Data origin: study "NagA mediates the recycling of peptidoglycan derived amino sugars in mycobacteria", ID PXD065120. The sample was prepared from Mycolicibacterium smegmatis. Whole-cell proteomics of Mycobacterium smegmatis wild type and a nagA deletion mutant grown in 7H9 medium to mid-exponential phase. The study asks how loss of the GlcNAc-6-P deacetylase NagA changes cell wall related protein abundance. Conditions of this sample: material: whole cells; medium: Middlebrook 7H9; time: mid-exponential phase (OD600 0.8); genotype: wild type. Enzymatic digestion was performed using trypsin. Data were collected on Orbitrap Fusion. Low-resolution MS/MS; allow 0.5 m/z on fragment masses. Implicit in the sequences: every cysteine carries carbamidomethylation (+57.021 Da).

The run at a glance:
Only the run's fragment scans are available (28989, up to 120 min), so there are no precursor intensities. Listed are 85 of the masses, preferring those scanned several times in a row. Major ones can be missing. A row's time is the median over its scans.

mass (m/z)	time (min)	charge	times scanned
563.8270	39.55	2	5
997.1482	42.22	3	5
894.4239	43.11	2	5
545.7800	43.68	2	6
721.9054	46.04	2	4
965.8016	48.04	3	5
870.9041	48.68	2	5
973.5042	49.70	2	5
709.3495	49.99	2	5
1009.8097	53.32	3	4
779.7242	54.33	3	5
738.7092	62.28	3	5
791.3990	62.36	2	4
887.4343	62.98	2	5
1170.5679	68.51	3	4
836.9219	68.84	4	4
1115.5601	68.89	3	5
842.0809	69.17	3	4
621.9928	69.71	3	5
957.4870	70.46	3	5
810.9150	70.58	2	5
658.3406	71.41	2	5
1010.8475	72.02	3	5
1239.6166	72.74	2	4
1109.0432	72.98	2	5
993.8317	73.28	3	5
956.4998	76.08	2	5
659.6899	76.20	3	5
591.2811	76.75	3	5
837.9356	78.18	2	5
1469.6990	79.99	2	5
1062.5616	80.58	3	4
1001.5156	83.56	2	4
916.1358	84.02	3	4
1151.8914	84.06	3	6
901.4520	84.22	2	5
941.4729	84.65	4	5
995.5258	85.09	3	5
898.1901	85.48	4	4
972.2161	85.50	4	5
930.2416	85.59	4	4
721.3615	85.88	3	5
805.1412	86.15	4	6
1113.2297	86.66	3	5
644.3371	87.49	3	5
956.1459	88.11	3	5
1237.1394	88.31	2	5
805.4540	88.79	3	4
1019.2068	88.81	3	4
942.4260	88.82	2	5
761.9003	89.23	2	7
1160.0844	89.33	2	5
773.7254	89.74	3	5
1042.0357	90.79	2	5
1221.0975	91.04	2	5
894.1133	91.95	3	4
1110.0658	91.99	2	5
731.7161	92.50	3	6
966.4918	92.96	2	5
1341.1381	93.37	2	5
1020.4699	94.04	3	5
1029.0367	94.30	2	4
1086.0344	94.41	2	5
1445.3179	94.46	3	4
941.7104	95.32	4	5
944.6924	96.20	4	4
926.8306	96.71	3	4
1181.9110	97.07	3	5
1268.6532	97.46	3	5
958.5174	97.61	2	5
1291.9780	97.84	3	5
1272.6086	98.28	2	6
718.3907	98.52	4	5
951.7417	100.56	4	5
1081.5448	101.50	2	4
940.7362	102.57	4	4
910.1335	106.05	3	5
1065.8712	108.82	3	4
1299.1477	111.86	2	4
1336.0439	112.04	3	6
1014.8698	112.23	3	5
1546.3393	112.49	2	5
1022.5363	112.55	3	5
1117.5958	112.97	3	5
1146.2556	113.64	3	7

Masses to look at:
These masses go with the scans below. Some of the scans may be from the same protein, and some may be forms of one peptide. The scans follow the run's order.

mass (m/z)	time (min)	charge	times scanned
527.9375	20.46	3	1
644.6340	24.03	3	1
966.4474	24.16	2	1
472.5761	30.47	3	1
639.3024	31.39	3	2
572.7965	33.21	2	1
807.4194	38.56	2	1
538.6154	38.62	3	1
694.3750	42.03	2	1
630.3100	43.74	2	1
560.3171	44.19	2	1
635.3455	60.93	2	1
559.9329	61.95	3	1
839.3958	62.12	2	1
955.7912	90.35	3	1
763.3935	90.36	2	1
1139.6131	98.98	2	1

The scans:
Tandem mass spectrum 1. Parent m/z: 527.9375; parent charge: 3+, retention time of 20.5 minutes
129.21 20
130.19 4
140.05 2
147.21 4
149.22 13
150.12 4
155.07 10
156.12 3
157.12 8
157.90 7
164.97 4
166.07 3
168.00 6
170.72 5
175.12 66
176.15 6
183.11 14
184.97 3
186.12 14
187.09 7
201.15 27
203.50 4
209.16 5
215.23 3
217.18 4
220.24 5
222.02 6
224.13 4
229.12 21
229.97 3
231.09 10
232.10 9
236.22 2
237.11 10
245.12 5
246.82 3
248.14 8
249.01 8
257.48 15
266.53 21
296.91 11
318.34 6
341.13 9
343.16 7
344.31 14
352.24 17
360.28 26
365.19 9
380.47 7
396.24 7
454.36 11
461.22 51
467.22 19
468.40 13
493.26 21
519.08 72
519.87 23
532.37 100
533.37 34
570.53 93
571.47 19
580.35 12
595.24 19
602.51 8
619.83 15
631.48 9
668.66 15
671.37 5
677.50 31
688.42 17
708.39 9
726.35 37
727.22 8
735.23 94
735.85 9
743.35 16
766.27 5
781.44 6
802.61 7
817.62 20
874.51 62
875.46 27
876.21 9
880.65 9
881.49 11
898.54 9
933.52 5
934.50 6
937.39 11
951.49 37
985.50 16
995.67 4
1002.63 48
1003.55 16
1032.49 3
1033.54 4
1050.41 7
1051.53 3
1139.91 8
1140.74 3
Top candidate: IDDVHQGEGVATGKR (99%)
Annotated peaks: 157.12 (y(1)-H2O+), 175.12 (y(1)+), 201.15 (a(2)+), 229.12 (b(2)+), 344.31 (b(3)+), 360.28 (y(3)+), 461.22 (y(4)+), 467.22 (b(9)-H2O++), 532.37 (y(5)+), 533.37 (y(5)+ iso1), 570.53 (y(11)++), 580.35 (b(5)+), 619.83 (y(12)++), 631.48 (y(6)+ or b(13)-H2O++), 677.50 (y(13)++), 688.42 (y(7)+), 708.39 (b(6)+), 735.23 (y(14)++), 817.62 (y(8)+), 874.51 (y(9)+), 875.46 (y(9)+ iso1), 951.49 (b(9)+), 985.50 (y(10)-NH3+), 1002.63 (y(10)+), 1003.55 (y(10)+ iso1), 1032.49 (b(10)-H2O+), 1033.54 (b(10)-NH3+)

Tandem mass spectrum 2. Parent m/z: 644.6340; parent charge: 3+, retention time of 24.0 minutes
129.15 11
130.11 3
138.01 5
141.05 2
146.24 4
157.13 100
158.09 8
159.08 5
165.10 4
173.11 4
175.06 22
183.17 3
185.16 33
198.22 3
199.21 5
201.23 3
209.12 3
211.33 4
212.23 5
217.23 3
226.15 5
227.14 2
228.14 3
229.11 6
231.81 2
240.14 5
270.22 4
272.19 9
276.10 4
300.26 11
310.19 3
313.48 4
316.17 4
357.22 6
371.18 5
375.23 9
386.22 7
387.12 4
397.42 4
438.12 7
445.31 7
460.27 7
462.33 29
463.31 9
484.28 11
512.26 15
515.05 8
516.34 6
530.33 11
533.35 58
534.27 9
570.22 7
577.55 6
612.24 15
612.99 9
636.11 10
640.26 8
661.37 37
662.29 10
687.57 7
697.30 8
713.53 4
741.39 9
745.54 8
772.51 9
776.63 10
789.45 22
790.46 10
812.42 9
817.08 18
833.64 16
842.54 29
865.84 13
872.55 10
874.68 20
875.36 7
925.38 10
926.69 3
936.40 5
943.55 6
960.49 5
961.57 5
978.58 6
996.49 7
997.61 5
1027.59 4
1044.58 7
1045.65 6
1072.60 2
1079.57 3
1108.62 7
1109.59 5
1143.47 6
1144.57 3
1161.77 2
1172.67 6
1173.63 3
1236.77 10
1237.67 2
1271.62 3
Top candidate: ALDSGDHQTAM[Oxidation]QQASSIR (99%)
Annotated peaks: 157.13 (a(2)+ or y(1)-H2O+), 175.06 (y(1)+), 185.16 (b(2)+), 270.22 (y(2)-H2O+), 272.19 (a(3)+), 300.26 (b(3)+), 357.22 (y(3)-H2O+), 375.23 (y(3)+), 445.31 (y(4)-NH3+), 462.33 (y(4)+), 533.35 (y(5)+), 534.27 (y(5)+ iso1), 636.11 (b(12)++), 661.37 (y(6)+), 662.29 (y(6)+ iso1), 772.51 (y(7)-NH3+), 789.45 (y(7)+), 790.46 (y(7)+ iso1), 817.08 (y(15)++), 874.68 (y(16)++), 925.38 (b(9)+), 936.40 (y(8)+), 996.49 (b(10)+), 997.61 (b(10)+ iso1), 1108.62 (y(10)+), 1109.59 (y(10)+ iso1), 1143.47 (b(11)+), 1144.57 (b(11)+ iso1), 1236.77 (y(11)+), 1237.67 (y(11)+ iso1), 1271.62 (b(12)+)

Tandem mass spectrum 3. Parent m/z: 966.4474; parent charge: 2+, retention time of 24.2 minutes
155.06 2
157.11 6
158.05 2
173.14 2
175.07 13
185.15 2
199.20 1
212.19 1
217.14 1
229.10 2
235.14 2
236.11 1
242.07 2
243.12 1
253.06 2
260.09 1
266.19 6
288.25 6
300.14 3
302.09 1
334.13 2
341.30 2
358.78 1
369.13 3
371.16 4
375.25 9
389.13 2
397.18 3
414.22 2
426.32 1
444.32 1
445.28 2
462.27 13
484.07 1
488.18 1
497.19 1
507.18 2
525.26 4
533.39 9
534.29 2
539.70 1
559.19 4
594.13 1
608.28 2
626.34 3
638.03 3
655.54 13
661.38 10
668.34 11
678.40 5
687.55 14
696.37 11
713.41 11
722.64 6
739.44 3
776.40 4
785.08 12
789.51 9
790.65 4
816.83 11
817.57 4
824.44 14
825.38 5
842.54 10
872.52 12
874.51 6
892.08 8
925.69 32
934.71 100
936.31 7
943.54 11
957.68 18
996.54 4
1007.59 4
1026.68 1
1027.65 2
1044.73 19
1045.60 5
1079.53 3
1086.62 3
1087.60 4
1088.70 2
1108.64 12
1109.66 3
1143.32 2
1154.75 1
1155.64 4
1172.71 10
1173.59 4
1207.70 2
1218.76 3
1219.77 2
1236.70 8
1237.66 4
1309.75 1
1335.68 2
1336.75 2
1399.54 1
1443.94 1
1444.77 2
The same neutral mass as scan 2, at another charge and at about the same time. Recurring here: scan 2's y(4)+, y(5)+, y(6)+, y(7)+, y(10)+, y(11)+, y(15)++ and y(16)++.
Top candidate: ALDSGDHQTAM[Oxidation]QQASSIR (99%)
Annotated peaks: 175.07 (y(1)+), 185.15 (b(2)+), 288.25 (y(2)+), 300.14 (b(3)+), 369.13 (b(4)-H2O+), 375.25 (y(3)+), 462.27 (y(4)+), 533.39 (y(5)+), 534.29 (y(5)+ iso1), 559.19 (b(6)+), 661.38 (y(6)+), 668.34 (a(7)+), 678.40 (b(7)-H2O+), 687.55 (y(12)++), 696.37 (b(7)+), 789.51 (y(7)+), 790.65 (y(7)+ iso1), 816.83 (y(15)++), 824.44 (b(8)+), 825.38 (b(8)+ iso1), 874.51 (y(16)++), 925.69 (b(9)+), 957.68 (precursor-H2O++), 996.54 (b(10)+), 1007.59 (y(9)+), 1108.64 (y(10)+), 1109.66 (y(10)+ iso1), 1218.76 (y(11)-H2O+), 1219.77 (y(11)-H2O+ iso1), 1236.70 (y(11)+), 1237.66 (y(11)+ iso1)

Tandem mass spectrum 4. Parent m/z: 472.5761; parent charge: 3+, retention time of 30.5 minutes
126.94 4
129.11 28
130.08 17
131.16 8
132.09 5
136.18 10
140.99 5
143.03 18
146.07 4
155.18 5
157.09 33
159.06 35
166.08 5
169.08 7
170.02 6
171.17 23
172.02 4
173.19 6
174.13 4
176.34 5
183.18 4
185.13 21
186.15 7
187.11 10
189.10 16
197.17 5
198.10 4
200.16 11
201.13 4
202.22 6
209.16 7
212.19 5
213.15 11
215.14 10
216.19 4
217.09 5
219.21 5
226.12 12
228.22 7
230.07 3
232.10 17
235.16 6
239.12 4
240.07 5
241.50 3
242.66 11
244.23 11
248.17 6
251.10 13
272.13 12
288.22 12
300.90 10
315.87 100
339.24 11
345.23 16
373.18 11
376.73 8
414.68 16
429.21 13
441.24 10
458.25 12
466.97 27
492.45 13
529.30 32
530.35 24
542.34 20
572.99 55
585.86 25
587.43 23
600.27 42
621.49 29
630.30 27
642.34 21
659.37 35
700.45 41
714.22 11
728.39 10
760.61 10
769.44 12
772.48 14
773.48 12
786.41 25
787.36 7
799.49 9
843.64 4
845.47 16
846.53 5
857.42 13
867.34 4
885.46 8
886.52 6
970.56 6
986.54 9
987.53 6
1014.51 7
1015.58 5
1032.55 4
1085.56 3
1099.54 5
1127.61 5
Top candidate: RDWAAADAIRDR (99%)
Annotated peaks: 129.11 (a(1)+), 157.09 (y(1)-H2O+), 159.06 (W immonium), 244.23 (a(2)+), 272.13 (b(2)+), 300.90 (b(5)++), 315.87 (y(5)++), 373.18 (y(6)++), 429.21 (b(8)++ or y(3)-NH3+), 441.24 (b(3)-NH3+), 458.25 (b(3)+), 466.97 (precursor-H2O+++), 529.30 (b(4)+), 542.34 (y(4)-NH3+), 572.99 (y(10)++), 600.27 (b(5)+), 621.49 (b(11)++ or y(11)-H2O++), 630.30 (y(5)+ or y(11)++), 786.41 (b(7)+), 787.36 (b(7)+ iso1), 857.42 (b(8)+), 970.56 (b(9)+)

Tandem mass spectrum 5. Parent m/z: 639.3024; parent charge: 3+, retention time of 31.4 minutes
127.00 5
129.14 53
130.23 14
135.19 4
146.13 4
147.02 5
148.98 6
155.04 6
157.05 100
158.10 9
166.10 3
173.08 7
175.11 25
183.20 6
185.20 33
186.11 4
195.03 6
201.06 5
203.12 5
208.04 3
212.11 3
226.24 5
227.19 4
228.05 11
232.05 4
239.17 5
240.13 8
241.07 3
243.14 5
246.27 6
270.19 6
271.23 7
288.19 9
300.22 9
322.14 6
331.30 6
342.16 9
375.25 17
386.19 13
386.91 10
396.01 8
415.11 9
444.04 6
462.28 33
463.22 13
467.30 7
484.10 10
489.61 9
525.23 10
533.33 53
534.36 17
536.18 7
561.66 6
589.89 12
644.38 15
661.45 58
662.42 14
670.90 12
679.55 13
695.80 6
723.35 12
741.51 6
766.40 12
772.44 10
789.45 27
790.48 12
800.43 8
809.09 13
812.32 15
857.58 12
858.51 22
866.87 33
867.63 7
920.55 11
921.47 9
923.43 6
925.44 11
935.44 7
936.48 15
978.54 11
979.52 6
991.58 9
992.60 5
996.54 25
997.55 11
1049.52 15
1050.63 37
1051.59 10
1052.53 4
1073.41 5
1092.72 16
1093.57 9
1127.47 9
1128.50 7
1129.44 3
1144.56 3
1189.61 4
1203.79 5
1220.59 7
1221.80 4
Compared with scan 2, the neutral mass is about 15.99 Da lighter. Shared peaks include that scan's b(9)+, b(10)+, y(1)+, y(3)+, y(4)+, y(5)+, y(6)+ and y(7)+. Moved by the same mass, divided by the ion's charge: that scan's b(11)+ to 1127.47, y(8)+ to 920.55, y(10)+ to 1092.72, y(11)+ to 1220.59, y(15)++ to 809.09.
Top candidate: ALDSGDHQTAMQQASSIR (99%)
Annotated peaks: 157.05 (y(1)-H2O+ or a(2)+), 175.11 (y(1)+), 185.20 (b(2)+), 270.19 (y(2)-H2O+), 271.23 (y(2)-NH3+), 288.19 (y(2)+), 300.22 (b(3)+), 331.30 (y(6)++), 375.25 (y(3)+), 462.28 (y(4)+), 533.33 (y(5)+), 534.36 (y(5)+ iso1), 644.38 (y(6)-NH3+), 661.45 (y(6)+), 662.42 (y(6)+ iso1), 679.55 (y(12)++), 772.44 (y(7)-NH3+), 789.45 (y(7)+), 790.48 (y(7)+ iso1), 809.09 (y(15)++), 857.58 (y(16)-H2O++), 866.87 (y(16)++), 920.55 (y(8)+), 925.44 (b(9)+), 991.58 (y(9)+), 992.60 (y(9)+ iso1), 996.54 (b(10)+), 997.55 (b(10)+ iso1), 1092.72 (y(10)+), 1093.57 (y(10)+ iso1), 1127.47 (b(11)+), 1128.50 (b(11)+ iso1), 1220.59 (y(11)+)

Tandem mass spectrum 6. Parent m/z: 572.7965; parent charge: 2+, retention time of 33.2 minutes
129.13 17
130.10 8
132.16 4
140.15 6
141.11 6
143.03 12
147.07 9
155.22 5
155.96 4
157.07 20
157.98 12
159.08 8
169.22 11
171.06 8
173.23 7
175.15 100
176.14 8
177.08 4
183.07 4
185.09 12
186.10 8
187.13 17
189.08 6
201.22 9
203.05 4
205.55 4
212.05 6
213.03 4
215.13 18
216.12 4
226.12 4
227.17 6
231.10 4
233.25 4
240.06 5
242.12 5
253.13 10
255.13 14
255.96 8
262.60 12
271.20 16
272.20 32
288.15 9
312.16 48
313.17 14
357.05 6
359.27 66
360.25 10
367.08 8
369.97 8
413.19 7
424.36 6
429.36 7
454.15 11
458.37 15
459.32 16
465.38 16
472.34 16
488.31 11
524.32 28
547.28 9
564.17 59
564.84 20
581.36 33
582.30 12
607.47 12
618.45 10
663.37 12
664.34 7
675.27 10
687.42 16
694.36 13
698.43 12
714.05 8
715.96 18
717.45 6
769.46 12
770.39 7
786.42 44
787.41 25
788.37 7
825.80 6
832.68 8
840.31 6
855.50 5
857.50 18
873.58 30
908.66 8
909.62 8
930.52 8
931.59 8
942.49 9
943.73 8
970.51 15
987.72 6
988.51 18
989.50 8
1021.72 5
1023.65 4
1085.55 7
Relative to scan 4, this peptide measures about 271.13 Da lighter. Shared peaks include scan 4's b(2)+, b(3)+, b(7)+, b(8)+ and b(9)+.
Top candidate: RDWAAADAIR (99%)
Annotated peaks: 129.13 (a(1)+), 157.07 (y(1)-H2O+), 175.15 (y(1)+), 255.13 (b(2)-NH3+), 271.20 (y(2)-NH3+), 272.20 (b(2)+), 288.15 (y(2)+), 359.27 (y(3)+), 360.25 (y(3)+ iso1), 458.37 (b(3)+), 564.17 (precursor-H2O++), 687.42 (y(7)+), 769.46 (b(7)-NH3+), 770.39 (b(7)-NH3+ iso1), 786.42 (b(7)+), 787.41 (b(7)+ iso1), 855.50 (y(8)-H2O+), 857.50 (b(8)+), 873.58 (y(8)+), 942.49 (a(9)+), 970.51 (b(9)+), 988.51 (y(9)+), 989.50 (y(9)+ iso1)

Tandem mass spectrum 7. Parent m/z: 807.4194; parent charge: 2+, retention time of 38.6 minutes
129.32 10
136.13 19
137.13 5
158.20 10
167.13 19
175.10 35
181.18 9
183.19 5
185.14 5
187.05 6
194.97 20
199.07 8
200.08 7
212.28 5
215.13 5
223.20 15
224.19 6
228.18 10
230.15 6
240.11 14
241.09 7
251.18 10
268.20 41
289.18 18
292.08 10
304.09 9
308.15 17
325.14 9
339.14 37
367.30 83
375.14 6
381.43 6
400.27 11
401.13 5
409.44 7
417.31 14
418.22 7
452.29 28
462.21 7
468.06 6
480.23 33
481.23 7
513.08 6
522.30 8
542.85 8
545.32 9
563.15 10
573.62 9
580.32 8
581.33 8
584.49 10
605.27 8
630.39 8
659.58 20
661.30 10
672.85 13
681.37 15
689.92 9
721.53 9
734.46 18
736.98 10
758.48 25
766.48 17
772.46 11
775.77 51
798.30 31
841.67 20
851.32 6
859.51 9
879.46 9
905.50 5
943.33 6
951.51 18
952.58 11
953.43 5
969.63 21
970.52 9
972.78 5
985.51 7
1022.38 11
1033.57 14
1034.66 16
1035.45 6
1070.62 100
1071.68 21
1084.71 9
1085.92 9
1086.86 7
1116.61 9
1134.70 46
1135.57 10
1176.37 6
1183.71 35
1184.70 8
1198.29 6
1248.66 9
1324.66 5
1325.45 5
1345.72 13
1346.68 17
Top candidate: ATGHITQM[Oxidation]VELIER (99%)
Annotated peaks: 158.20 (y(1)-NH3+), 175.10 (y(1)+), 212.28 (b(3)-H2O+), 230.15 (b(3)+), 304.09 (y(2)+), 367.30 (b(4)+), 400.27 (y(3)-NH3+), 417.31 (y(3)+), 452.29 (a(5)+), 462.21 (b(5)-H2O+), 480.23 (b(5)+), 481.23 (b(5)+ iso1), 581.33 (b(6)+), 659.58 (y(5)+), 721.53 (y(12)++), 758.48 (y(6)+), 798.30 (precursor-H2O++), 905.50 (y(7)+), 1033.57 (y(8)+), 1084.71 (b(10)+), 1116.61 (y(9)-H2O+), 1134.70 (y(9)+), 1135.57 (y(9)+ iso1)

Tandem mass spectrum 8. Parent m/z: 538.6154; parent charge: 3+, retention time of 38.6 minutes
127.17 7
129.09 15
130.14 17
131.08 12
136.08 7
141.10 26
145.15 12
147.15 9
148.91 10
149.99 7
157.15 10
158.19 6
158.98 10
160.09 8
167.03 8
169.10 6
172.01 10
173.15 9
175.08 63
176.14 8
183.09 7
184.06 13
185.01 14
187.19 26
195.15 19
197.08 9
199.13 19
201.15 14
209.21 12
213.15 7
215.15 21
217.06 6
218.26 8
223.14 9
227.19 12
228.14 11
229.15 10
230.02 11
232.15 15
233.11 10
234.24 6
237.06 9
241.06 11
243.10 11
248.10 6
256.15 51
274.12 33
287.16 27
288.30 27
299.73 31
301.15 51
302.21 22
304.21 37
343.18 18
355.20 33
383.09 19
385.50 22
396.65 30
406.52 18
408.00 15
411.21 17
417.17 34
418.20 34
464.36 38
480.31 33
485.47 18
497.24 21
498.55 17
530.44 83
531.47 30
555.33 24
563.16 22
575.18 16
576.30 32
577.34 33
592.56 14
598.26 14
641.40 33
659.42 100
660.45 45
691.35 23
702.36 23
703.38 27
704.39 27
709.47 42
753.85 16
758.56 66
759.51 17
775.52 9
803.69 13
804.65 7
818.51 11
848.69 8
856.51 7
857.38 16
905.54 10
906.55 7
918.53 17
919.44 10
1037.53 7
Same neutral mass as scan 7, in a different charge state and at about the same time. The peaks in common include scan 7's b(3)+, b(5)+, y(1)+, y(2)+, y(3)+, y(5)+, y(6)+ and y(7)+.
Top candidate: ATGHITQM[Oxidation]VELIER (99%)
Annotated peaks: 145.15 (a(2)+), 157.15 (y(1)-H2O+), 175.08 (y(1)+), 230.02 (b(3)+), 287.16 (y(2)-NH3+), 304.21 (y(2)+), 355.20 (b(7)++), 417.17 (y(3)+), 480.31 (b(5)+), 530.44 (y(4)+), 531.47 (y(4)+ iso1), 659.42 (y(5)+), 660.45 (y(5)+ iso1), 709.47 (b(7)+), 758.56 (y(6)+), 759.51 (y(6)+ iso1), 856.51 (b(8)+), 905.54 (y(7)+), 906.55 (y(7)+ iso1)

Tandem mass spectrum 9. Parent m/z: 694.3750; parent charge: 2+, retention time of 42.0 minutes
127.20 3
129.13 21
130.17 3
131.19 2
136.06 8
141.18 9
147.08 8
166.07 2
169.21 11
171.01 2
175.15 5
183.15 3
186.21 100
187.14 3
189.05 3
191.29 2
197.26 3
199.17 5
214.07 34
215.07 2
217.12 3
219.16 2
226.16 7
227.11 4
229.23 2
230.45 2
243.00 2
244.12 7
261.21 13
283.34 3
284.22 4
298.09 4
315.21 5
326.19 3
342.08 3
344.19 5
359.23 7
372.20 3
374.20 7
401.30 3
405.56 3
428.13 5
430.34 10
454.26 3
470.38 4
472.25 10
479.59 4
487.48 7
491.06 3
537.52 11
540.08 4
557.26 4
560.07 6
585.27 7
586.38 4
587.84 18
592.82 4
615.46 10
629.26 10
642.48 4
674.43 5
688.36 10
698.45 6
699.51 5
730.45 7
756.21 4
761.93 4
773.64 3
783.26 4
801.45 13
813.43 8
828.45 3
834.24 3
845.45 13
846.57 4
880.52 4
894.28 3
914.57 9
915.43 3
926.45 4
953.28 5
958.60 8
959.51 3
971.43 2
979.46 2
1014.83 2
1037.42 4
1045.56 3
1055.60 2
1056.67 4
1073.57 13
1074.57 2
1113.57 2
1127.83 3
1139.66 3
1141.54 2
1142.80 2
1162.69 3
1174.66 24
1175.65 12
Top candidate: NVTDIDDKILNK (99%)
Annotated peaks: 129.13 (y(1)-H2O+), 147.08 (y(1)+), 186.21 (a(2)+), 214.07 (b(2)+), 244.12 (y(2)-NH3+), 261.21 (y(2)+), 298.09 (b(3)-NH3+), 315.21 (b(3)+), 374.20 (y(3)+), 430.34 (b(4)+), 470.38 (y(4)-NH3+), 537.52 (y(9)++), 587.84 (y(10)++), 615.46 (y(5)+), 730.45 (y(6)+), 828.45 (y(7)-NH3+), 845.45 (y(7)+), 846.57 (y(7)+ iso1), 958.60 (y(8)+), 959.51 (y(8)+ iso1), 1055.60 (y(9)-H2O+), 1073.57 (y(9)+), 1074.57 (y(9)+ iso1), 1174.66 (y(10)+), 1175.65 (y(10)+ iso1)

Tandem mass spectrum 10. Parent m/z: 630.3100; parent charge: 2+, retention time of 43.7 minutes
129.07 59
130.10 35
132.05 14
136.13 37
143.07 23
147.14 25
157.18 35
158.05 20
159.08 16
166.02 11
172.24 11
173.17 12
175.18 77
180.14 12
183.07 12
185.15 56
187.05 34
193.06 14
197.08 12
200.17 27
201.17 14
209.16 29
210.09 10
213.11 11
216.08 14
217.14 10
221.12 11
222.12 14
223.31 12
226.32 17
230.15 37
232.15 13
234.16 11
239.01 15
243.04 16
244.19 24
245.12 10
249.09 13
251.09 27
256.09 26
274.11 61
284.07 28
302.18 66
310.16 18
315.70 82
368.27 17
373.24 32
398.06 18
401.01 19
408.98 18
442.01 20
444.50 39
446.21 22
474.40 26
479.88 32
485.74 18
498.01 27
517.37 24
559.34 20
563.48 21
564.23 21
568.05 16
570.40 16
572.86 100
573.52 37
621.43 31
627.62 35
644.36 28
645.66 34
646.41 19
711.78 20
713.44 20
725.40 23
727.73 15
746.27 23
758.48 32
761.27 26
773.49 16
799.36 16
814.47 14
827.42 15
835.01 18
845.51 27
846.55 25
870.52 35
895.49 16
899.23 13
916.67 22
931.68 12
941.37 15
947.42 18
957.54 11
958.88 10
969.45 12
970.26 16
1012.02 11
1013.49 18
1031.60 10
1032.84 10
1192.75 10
Compared with scan 4, this peptide measures about 156.10 Da lighter. The peaks in common include that scan's y(5)++ and y(10)++. Shifted by that mass: that scan's b(3)+ to 302.18 (b(2)+ here), b(4)+ to 373.24 (b(3)+ here), b(9)+ to 814.47 (b(8)+ here).
Top candidate: DWAAADAIRDR (99%)
Annotated peaks: 157.18 (y(1)-H2O+), 175.18 (y(1)+), 274.11 (a(2)+), 284.07 (b(2)-H2O+), 302.18 (b(2)+), 315.70 (y(5)++), 373.24 (b(3)+), 408.98 (y(7)++), 444.50 (y(8)++ or b(4)+), 446.21 (y(3)+), 479.88 (y(9)++), 559.34 (y(4)+), 572.86 (y(10)++), 621.43 (precursor-H2O++), 814.47 (b(8)+)

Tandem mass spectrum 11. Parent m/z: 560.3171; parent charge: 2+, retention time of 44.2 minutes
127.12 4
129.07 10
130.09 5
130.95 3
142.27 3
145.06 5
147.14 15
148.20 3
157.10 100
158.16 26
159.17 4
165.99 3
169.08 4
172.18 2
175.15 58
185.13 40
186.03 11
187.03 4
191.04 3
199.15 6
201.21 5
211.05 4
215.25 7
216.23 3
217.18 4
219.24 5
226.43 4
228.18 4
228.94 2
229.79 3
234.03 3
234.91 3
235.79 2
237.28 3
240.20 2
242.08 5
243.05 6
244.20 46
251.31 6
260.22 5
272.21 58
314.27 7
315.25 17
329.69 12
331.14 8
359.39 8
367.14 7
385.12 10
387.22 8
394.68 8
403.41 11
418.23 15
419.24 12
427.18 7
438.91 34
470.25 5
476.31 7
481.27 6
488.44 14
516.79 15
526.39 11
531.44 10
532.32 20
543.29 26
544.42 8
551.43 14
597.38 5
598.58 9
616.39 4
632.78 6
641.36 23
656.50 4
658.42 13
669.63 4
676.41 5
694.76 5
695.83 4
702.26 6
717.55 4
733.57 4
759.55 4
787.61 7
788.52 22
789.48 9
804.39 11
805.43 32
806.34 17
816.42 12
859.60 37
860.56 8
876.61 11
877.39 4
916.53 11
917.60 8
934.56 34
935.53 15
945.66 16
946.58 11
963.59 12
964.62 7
Top candidate: SGVAFDVLRR (99%)
Annotated peaks: 127.12 (b(2)-H2O+), 145.06 (b(2)+), 157.10 (y(1)-H2O+), 175.15 (y(1)+), 244.20 (b(3)+), 314.27 (y(2)-NH3+), 315.25 (b(4)+), 329.69 (y(5)++), 331.14 (y(2)+), 403.41 (y(6)++), 438.91 (y(7)++), 488.44 (y(8)++), 516.79 (y(9)++), 526.39 (y(4)-NH3+), 543.29 (y(4)+), 544.42 (y(4)+ iso1), 551.43 (precursor-H2O++), 641.36 (y(5)-NH3+), 658.42 (y(5)+), 676.41 (b(7)+), 788.52 (y(6)-NH3+), 805.43 (y(6)+), 806.34 (y(6)+ iso1), 876.61 (y(7)+), 945.66 (b(9)+), 946.58 (b(9)+ iso1)

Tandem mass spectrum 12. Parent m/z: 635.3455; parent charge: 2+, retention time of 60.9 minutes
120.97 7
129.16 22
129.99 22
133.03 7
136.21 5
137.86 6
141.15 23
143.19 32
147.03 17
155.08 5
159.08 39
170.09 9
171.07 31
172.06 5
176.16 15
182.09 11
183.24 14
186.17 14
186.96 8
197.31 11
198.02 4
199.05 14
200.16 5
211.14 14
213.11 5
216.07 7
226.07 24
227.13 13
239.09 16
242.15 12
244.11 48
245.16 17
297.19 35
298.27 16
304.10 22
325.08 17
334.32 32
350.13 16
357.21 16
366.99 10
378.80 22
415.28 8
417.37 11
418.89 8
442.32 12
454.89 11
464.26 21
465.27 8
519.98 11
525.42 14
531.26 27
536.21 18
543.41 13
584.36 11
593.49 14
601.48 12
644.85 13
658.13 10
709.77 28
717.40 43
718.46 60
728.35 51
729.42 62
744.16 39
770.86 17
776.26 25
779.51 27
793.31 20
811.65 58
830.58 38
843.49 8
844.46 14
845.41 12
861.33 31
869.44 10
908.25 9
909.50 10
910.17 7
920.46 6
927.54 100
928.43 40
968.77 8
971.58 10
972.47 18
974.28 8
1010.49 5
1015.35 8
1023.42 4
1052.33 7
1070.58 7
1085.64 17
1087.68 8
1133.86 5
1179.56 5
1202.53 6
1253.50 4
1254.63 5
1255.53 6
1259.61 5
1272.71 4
Top candidate: VGSVPIGEWTPK (99%)
Annotated peaks: 129.16 (a(2)+ or y(1)-H2O+), 147.03 (y(1)+), 159.08 (W immonium), 216.07 (a(3)+), 226.07 (b(3)-H2O+ or y(2)-H2O+), 244.11 (b(3)+ or y(2)+), 464.26 (y(8)++), 531.26 (y(4)+), 717.40 (y(6)+), 830.58 (y(7)+), 909.50 (y(8)-H2O+), 927.54 (y(8)+), 928.43 (y(8)+ iso1)

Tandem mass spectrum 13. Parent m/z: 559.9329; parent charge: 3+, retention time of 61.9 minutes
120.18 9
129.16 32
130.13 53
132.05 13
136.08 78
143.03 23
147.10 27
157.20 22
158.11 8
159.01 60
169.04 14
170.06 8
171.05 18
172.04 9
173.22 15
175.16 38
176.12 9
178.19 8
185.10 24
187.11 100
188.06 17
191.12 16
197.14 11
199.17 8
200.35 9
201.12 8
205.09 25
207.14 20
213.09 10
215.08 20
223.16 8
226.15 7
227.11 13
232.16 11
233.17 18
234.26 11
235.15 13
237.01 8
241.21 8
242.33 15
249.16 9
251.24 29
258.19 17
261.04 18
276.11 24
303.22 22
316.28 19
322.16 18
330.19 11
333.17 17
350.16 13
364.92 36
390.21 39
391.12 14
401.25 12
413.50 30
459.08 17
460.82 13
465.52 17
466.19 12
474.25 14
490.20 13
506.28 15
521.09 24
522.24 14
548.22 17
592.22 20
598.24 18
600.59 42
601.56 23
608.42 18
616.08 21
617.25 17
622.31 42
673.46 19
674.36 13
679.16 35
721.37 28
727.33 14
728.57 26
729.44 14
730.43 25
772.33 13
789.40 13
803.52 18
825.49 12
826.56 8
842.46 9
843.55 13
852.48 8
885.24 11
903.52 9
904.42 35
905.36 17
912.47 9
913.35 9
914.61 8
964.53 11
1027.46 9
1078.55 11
Top candidate: YWLHNGWVTMGGEK (99%)
Annotated peaks: 129.16 (y(1)-H2O+), 130.13 (y(1)-NH3+), 136.08 (Y immonium), 147.10 (y(1)+), 159.01 (W immonium), 223.16 (b(3)-H2O++), 258.19 (y(2)-H2O+), 276.11 (y(2)+), 322.16 (a(2)+), 333.17 (y(3)+), 350.16 (b(2)+), 390.21 (y(4)+), 391.12 (y(4)+ iso1), 608.42 (y(11)++), 622.31 (y(6)+), 673.46 (b(11)++), 721.37 (y(7)+), 964.53 (y(9)+), 1078.55 (y(10)+)

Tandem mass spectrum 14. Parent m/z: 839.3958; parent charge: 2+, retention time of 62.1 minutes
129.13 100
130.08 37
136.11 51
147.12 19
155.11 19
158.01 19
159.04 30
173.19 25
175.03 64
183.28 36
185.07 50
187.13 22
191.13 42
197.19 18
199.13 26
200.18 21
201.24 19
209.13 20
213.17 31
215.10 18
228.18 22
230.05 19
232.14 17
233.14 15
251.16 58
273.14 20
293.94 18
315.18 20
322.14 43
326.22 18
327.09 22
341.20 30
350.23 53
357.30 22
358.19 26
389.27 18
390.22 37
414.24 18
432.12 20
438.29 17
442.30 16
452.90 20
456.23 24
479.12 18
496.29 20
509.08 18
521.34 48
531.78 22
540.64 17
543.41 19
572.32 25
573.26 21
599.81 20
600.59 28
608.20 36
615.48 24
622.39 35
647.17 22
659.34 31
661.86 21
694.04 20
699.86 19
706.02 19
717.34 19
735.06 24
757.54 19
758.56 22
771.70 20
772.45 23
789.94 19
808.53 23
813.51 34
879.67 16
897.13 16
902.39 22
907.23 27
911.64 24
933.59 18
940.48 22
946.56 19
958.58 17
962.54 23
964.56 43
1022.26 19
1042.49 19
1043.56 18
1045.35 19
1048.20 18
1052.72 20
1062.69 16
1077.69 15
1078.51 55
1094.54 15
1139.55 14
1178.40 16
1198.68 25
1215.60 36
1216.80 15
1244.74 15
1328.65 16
The same neutral mass as scan 13, at another charge and at about the same time. Shared peaks include that scan's b(2)+, y(1)+, y(4)+, y(6)+, y(9)+ and y(10)+.
Top candidate: YWLHNGWVTMGGEK (99%)
Annotated peaks: 129.13 (y(1)-H2O+), 147.12 (y(1)+), 159.04 (W immonium), 322.14 (a(2)+), 350.23 (b(2)+), 390.22 (y(4)+), 521.34 (y(5)+), 572.32 (a(4)+), 622.39 (y(6)+), 940.48 (b(7)-NH3+), 946.56 (y(9)-H2O+), 964.56 (y(9)+), 1078.51 (y(10)+), 1139.55 (b(9)-H2O+), 1215.60 (y(11)+), 1328.65 (y(12)+ or b(11)-NH3+)

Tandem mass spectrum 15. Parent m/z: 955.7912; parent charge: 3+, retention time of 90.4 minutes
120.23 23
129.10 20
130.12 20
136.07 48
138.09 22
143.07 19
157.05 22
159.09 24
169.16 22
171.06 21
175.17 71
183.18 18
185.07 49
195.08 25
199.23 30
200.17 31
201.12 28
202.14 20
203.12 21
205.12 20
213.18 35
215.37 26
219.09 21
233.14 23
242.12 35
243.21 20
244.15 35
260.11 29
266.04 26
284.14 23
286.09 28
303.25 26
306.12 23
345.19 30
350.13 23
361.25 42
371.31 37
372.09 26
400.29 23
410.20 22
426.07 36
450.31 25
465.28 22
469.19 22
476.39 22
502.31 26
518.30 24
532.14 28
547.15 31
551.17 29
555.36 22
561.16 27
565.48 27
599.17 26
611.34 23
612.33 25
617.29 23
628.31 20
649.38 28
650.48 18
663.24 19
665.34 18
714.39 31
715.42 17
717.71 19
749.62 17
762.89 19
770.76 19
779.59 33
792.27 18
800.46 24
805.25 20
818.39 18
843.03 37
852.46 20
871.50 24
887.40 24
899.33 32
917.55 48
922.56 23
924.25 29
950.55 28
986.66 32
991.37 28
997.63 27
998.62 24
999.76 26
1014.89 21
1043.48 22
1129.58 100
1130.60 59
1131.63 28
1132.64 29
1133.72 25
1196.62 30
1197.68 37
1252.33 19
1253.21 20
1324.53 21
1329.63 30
Top candidate: GHAYAAGGDVYFDVLSLPDYGQLSGHR (99%)
Annotated peaks: 120.23 (F immonium), 136.07 (Y immonium), 175.17 (y(1)+), 185.07 (y(3)++), 195.08 (b(2)+), 215.37 (b(4)++), 266.04 (b(3)+), 565.48 (y(10)++), 628.31 (b(7)+), 800.46 (b(9)+), 899.33 (b(10)+), 917.55 (y(8)+ or b(18)++), 1129.58 (y(10)+), 1130.60 (y(10)+ iso1), 1324.53 (b(13)+), 1329.63 (y(12)+)

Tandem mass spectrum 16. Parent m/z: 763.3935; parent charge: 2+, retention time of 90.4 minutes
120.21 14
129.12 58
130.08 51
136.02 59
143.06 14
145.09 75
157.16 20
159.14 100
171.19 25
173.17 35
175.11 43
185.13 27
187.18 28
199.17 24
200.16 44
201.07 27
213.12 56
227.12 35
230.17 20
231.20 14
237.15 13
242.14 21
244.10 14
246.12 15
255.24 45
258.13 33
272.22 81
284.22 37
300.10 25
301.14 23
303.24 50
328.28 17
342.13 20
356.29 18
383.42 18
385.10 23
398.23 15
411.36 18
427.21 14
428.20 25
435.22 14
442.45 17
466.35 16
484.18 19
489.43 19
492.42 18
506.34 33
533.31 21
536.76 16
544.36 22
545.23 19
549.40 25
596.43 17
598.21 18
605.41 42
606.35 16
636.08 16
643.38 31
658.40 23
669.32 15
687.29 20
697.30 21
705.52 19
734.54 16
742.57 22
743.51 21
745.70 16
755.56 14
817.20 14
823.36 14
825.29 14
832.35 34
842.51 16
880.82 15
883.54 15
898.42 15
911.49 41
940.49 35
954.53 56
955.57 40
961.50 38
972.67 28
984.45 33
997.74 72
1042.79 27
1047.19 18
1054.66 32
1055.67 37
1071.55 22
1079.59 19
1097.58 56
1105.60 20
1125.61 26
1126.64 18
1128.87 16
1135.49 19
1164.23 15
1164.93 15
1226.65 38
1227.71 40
Top candidate: WLTANGYDVAFIR (99%)
Annotated peaks: 120.21 (F immonium), 136.02 (Y immonium), 157.16 (y(1)-H2O+), 175.11 (y(1)+), 272.22 (a(2)+), 300.10 (b(2)+), 435.22 (y(3)+), 442.45 (y(7)++), 506.34 (y(4)+), 605.41 (y(5)+), 606.35 (y(5)+ iso1), 643.38 (b(6)+), 883.54 (y(7)+), 940.49 (y(8)+), 1054.66 (y(9)+), 1125.61 (y(10)+), 1126.64 (y(10)+ iso1), 1226.65 (y(11)+)

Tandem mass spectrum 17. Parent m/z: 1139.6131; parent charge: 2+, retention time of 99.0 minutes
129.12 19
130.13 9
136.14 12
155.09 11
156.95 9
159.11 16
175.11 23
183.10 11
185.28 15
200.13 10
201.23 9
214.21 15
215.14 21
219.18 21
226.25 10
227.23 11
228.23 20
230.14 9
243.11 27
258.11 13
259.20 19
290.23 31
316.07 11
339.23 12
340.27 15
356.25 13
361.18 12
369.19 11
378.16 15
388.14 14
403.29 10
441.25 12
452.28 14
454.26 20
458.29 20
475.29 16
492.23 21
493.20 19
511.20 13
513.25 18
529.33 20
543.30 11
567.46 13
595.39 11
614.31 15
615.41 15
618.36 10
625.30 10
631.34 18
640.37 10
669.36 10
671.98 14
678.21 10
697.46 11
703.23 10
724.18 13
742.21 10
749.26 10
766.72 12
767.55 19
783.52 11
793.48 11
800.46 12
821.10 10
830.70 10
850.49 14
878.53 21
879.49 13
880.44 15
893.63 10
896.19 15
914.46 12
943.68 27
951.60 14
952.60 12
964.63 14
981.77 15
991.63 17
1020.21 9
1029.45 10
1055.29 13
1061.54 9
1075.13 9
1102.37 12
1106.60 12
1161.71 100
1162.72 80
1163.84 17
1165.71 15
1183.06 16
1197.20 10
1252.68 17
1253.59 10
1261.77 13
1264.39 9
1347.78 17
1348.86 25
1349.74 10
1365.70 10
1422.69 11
Top candidate: FAAALNDDLSVPIALAEIHAAR (99%)
Annotated peaks: 175.11 (y(1)+), 219.18 (b(2)+), 290.23 (b(3)+), 361.18 (b(4)+), 454.26 (y(4)+), 567.46 (y(5)+), 703.23 (b(7)+), 767.55 (y(7)+), 800.46 (b(8)-H2O+), 880.44 (y(8)+), 914.46 (b(9)-NH3+), 951.60 (y(9)+), 1161.71 (y(11)+), 1162.72 (y(11)+ iso1), 1347.78 (y(13)+)

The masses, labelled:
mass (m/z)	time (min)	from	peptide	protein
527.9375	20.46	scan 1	IDDVHQGEGVATGKR	cysS
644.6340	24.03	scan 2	ALDSGDHQTAM[Oxidation]QQASSIR	cysS
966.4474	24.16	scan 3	ALDSGDHQTAM[Oxidation]QQASSIR	cysS
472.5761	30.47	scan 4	RDWAAADAIRDR	cysS
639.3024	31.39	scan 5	ALDSGDHQTAMQQASSIR	cysS
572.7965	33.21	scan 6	RDWAAADAIR	cysS
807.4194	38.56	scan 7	ATGHITQM[Oxidation]VELIER	cysS
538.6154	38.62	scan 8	ATGHITQM[Oxidation]VELIER	cysS
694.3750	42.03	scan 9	NVTDIDDKILNK	cysS
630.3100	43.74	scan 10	DWAAADAIRDR	cysS
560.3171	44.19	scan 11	SGVAFDVLRR	cysS
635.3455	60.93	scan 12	VGSVPIGEWTPK	cysS
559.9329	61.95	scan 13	YWLHNGWVTMGGEK	cysS
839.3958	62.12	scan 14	YWLHNGWVTMGGEK	cysS
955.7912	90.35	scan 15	GHAYAAGGDVYFDVLSLPDYGQLSGHR	cysS
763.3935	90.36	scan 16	WLTANGYDVAFIR	cysS
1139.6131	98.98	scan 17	FAAALNDDLSVPIALAEIHAAR	cysS

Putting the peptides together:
- Scans 1, 2, 3, 4, 5, 6, 7, 8, 9, 10, 11, 12, 13, 14, 15, 16 and 17: 13 peptides of Cysteine--tRNA ligase (cysS, A0R558). These scans cover residues 57-91, 128-141, 146-187, 263-276, 340-373, 379-396 and 442-453 of its 477 residues.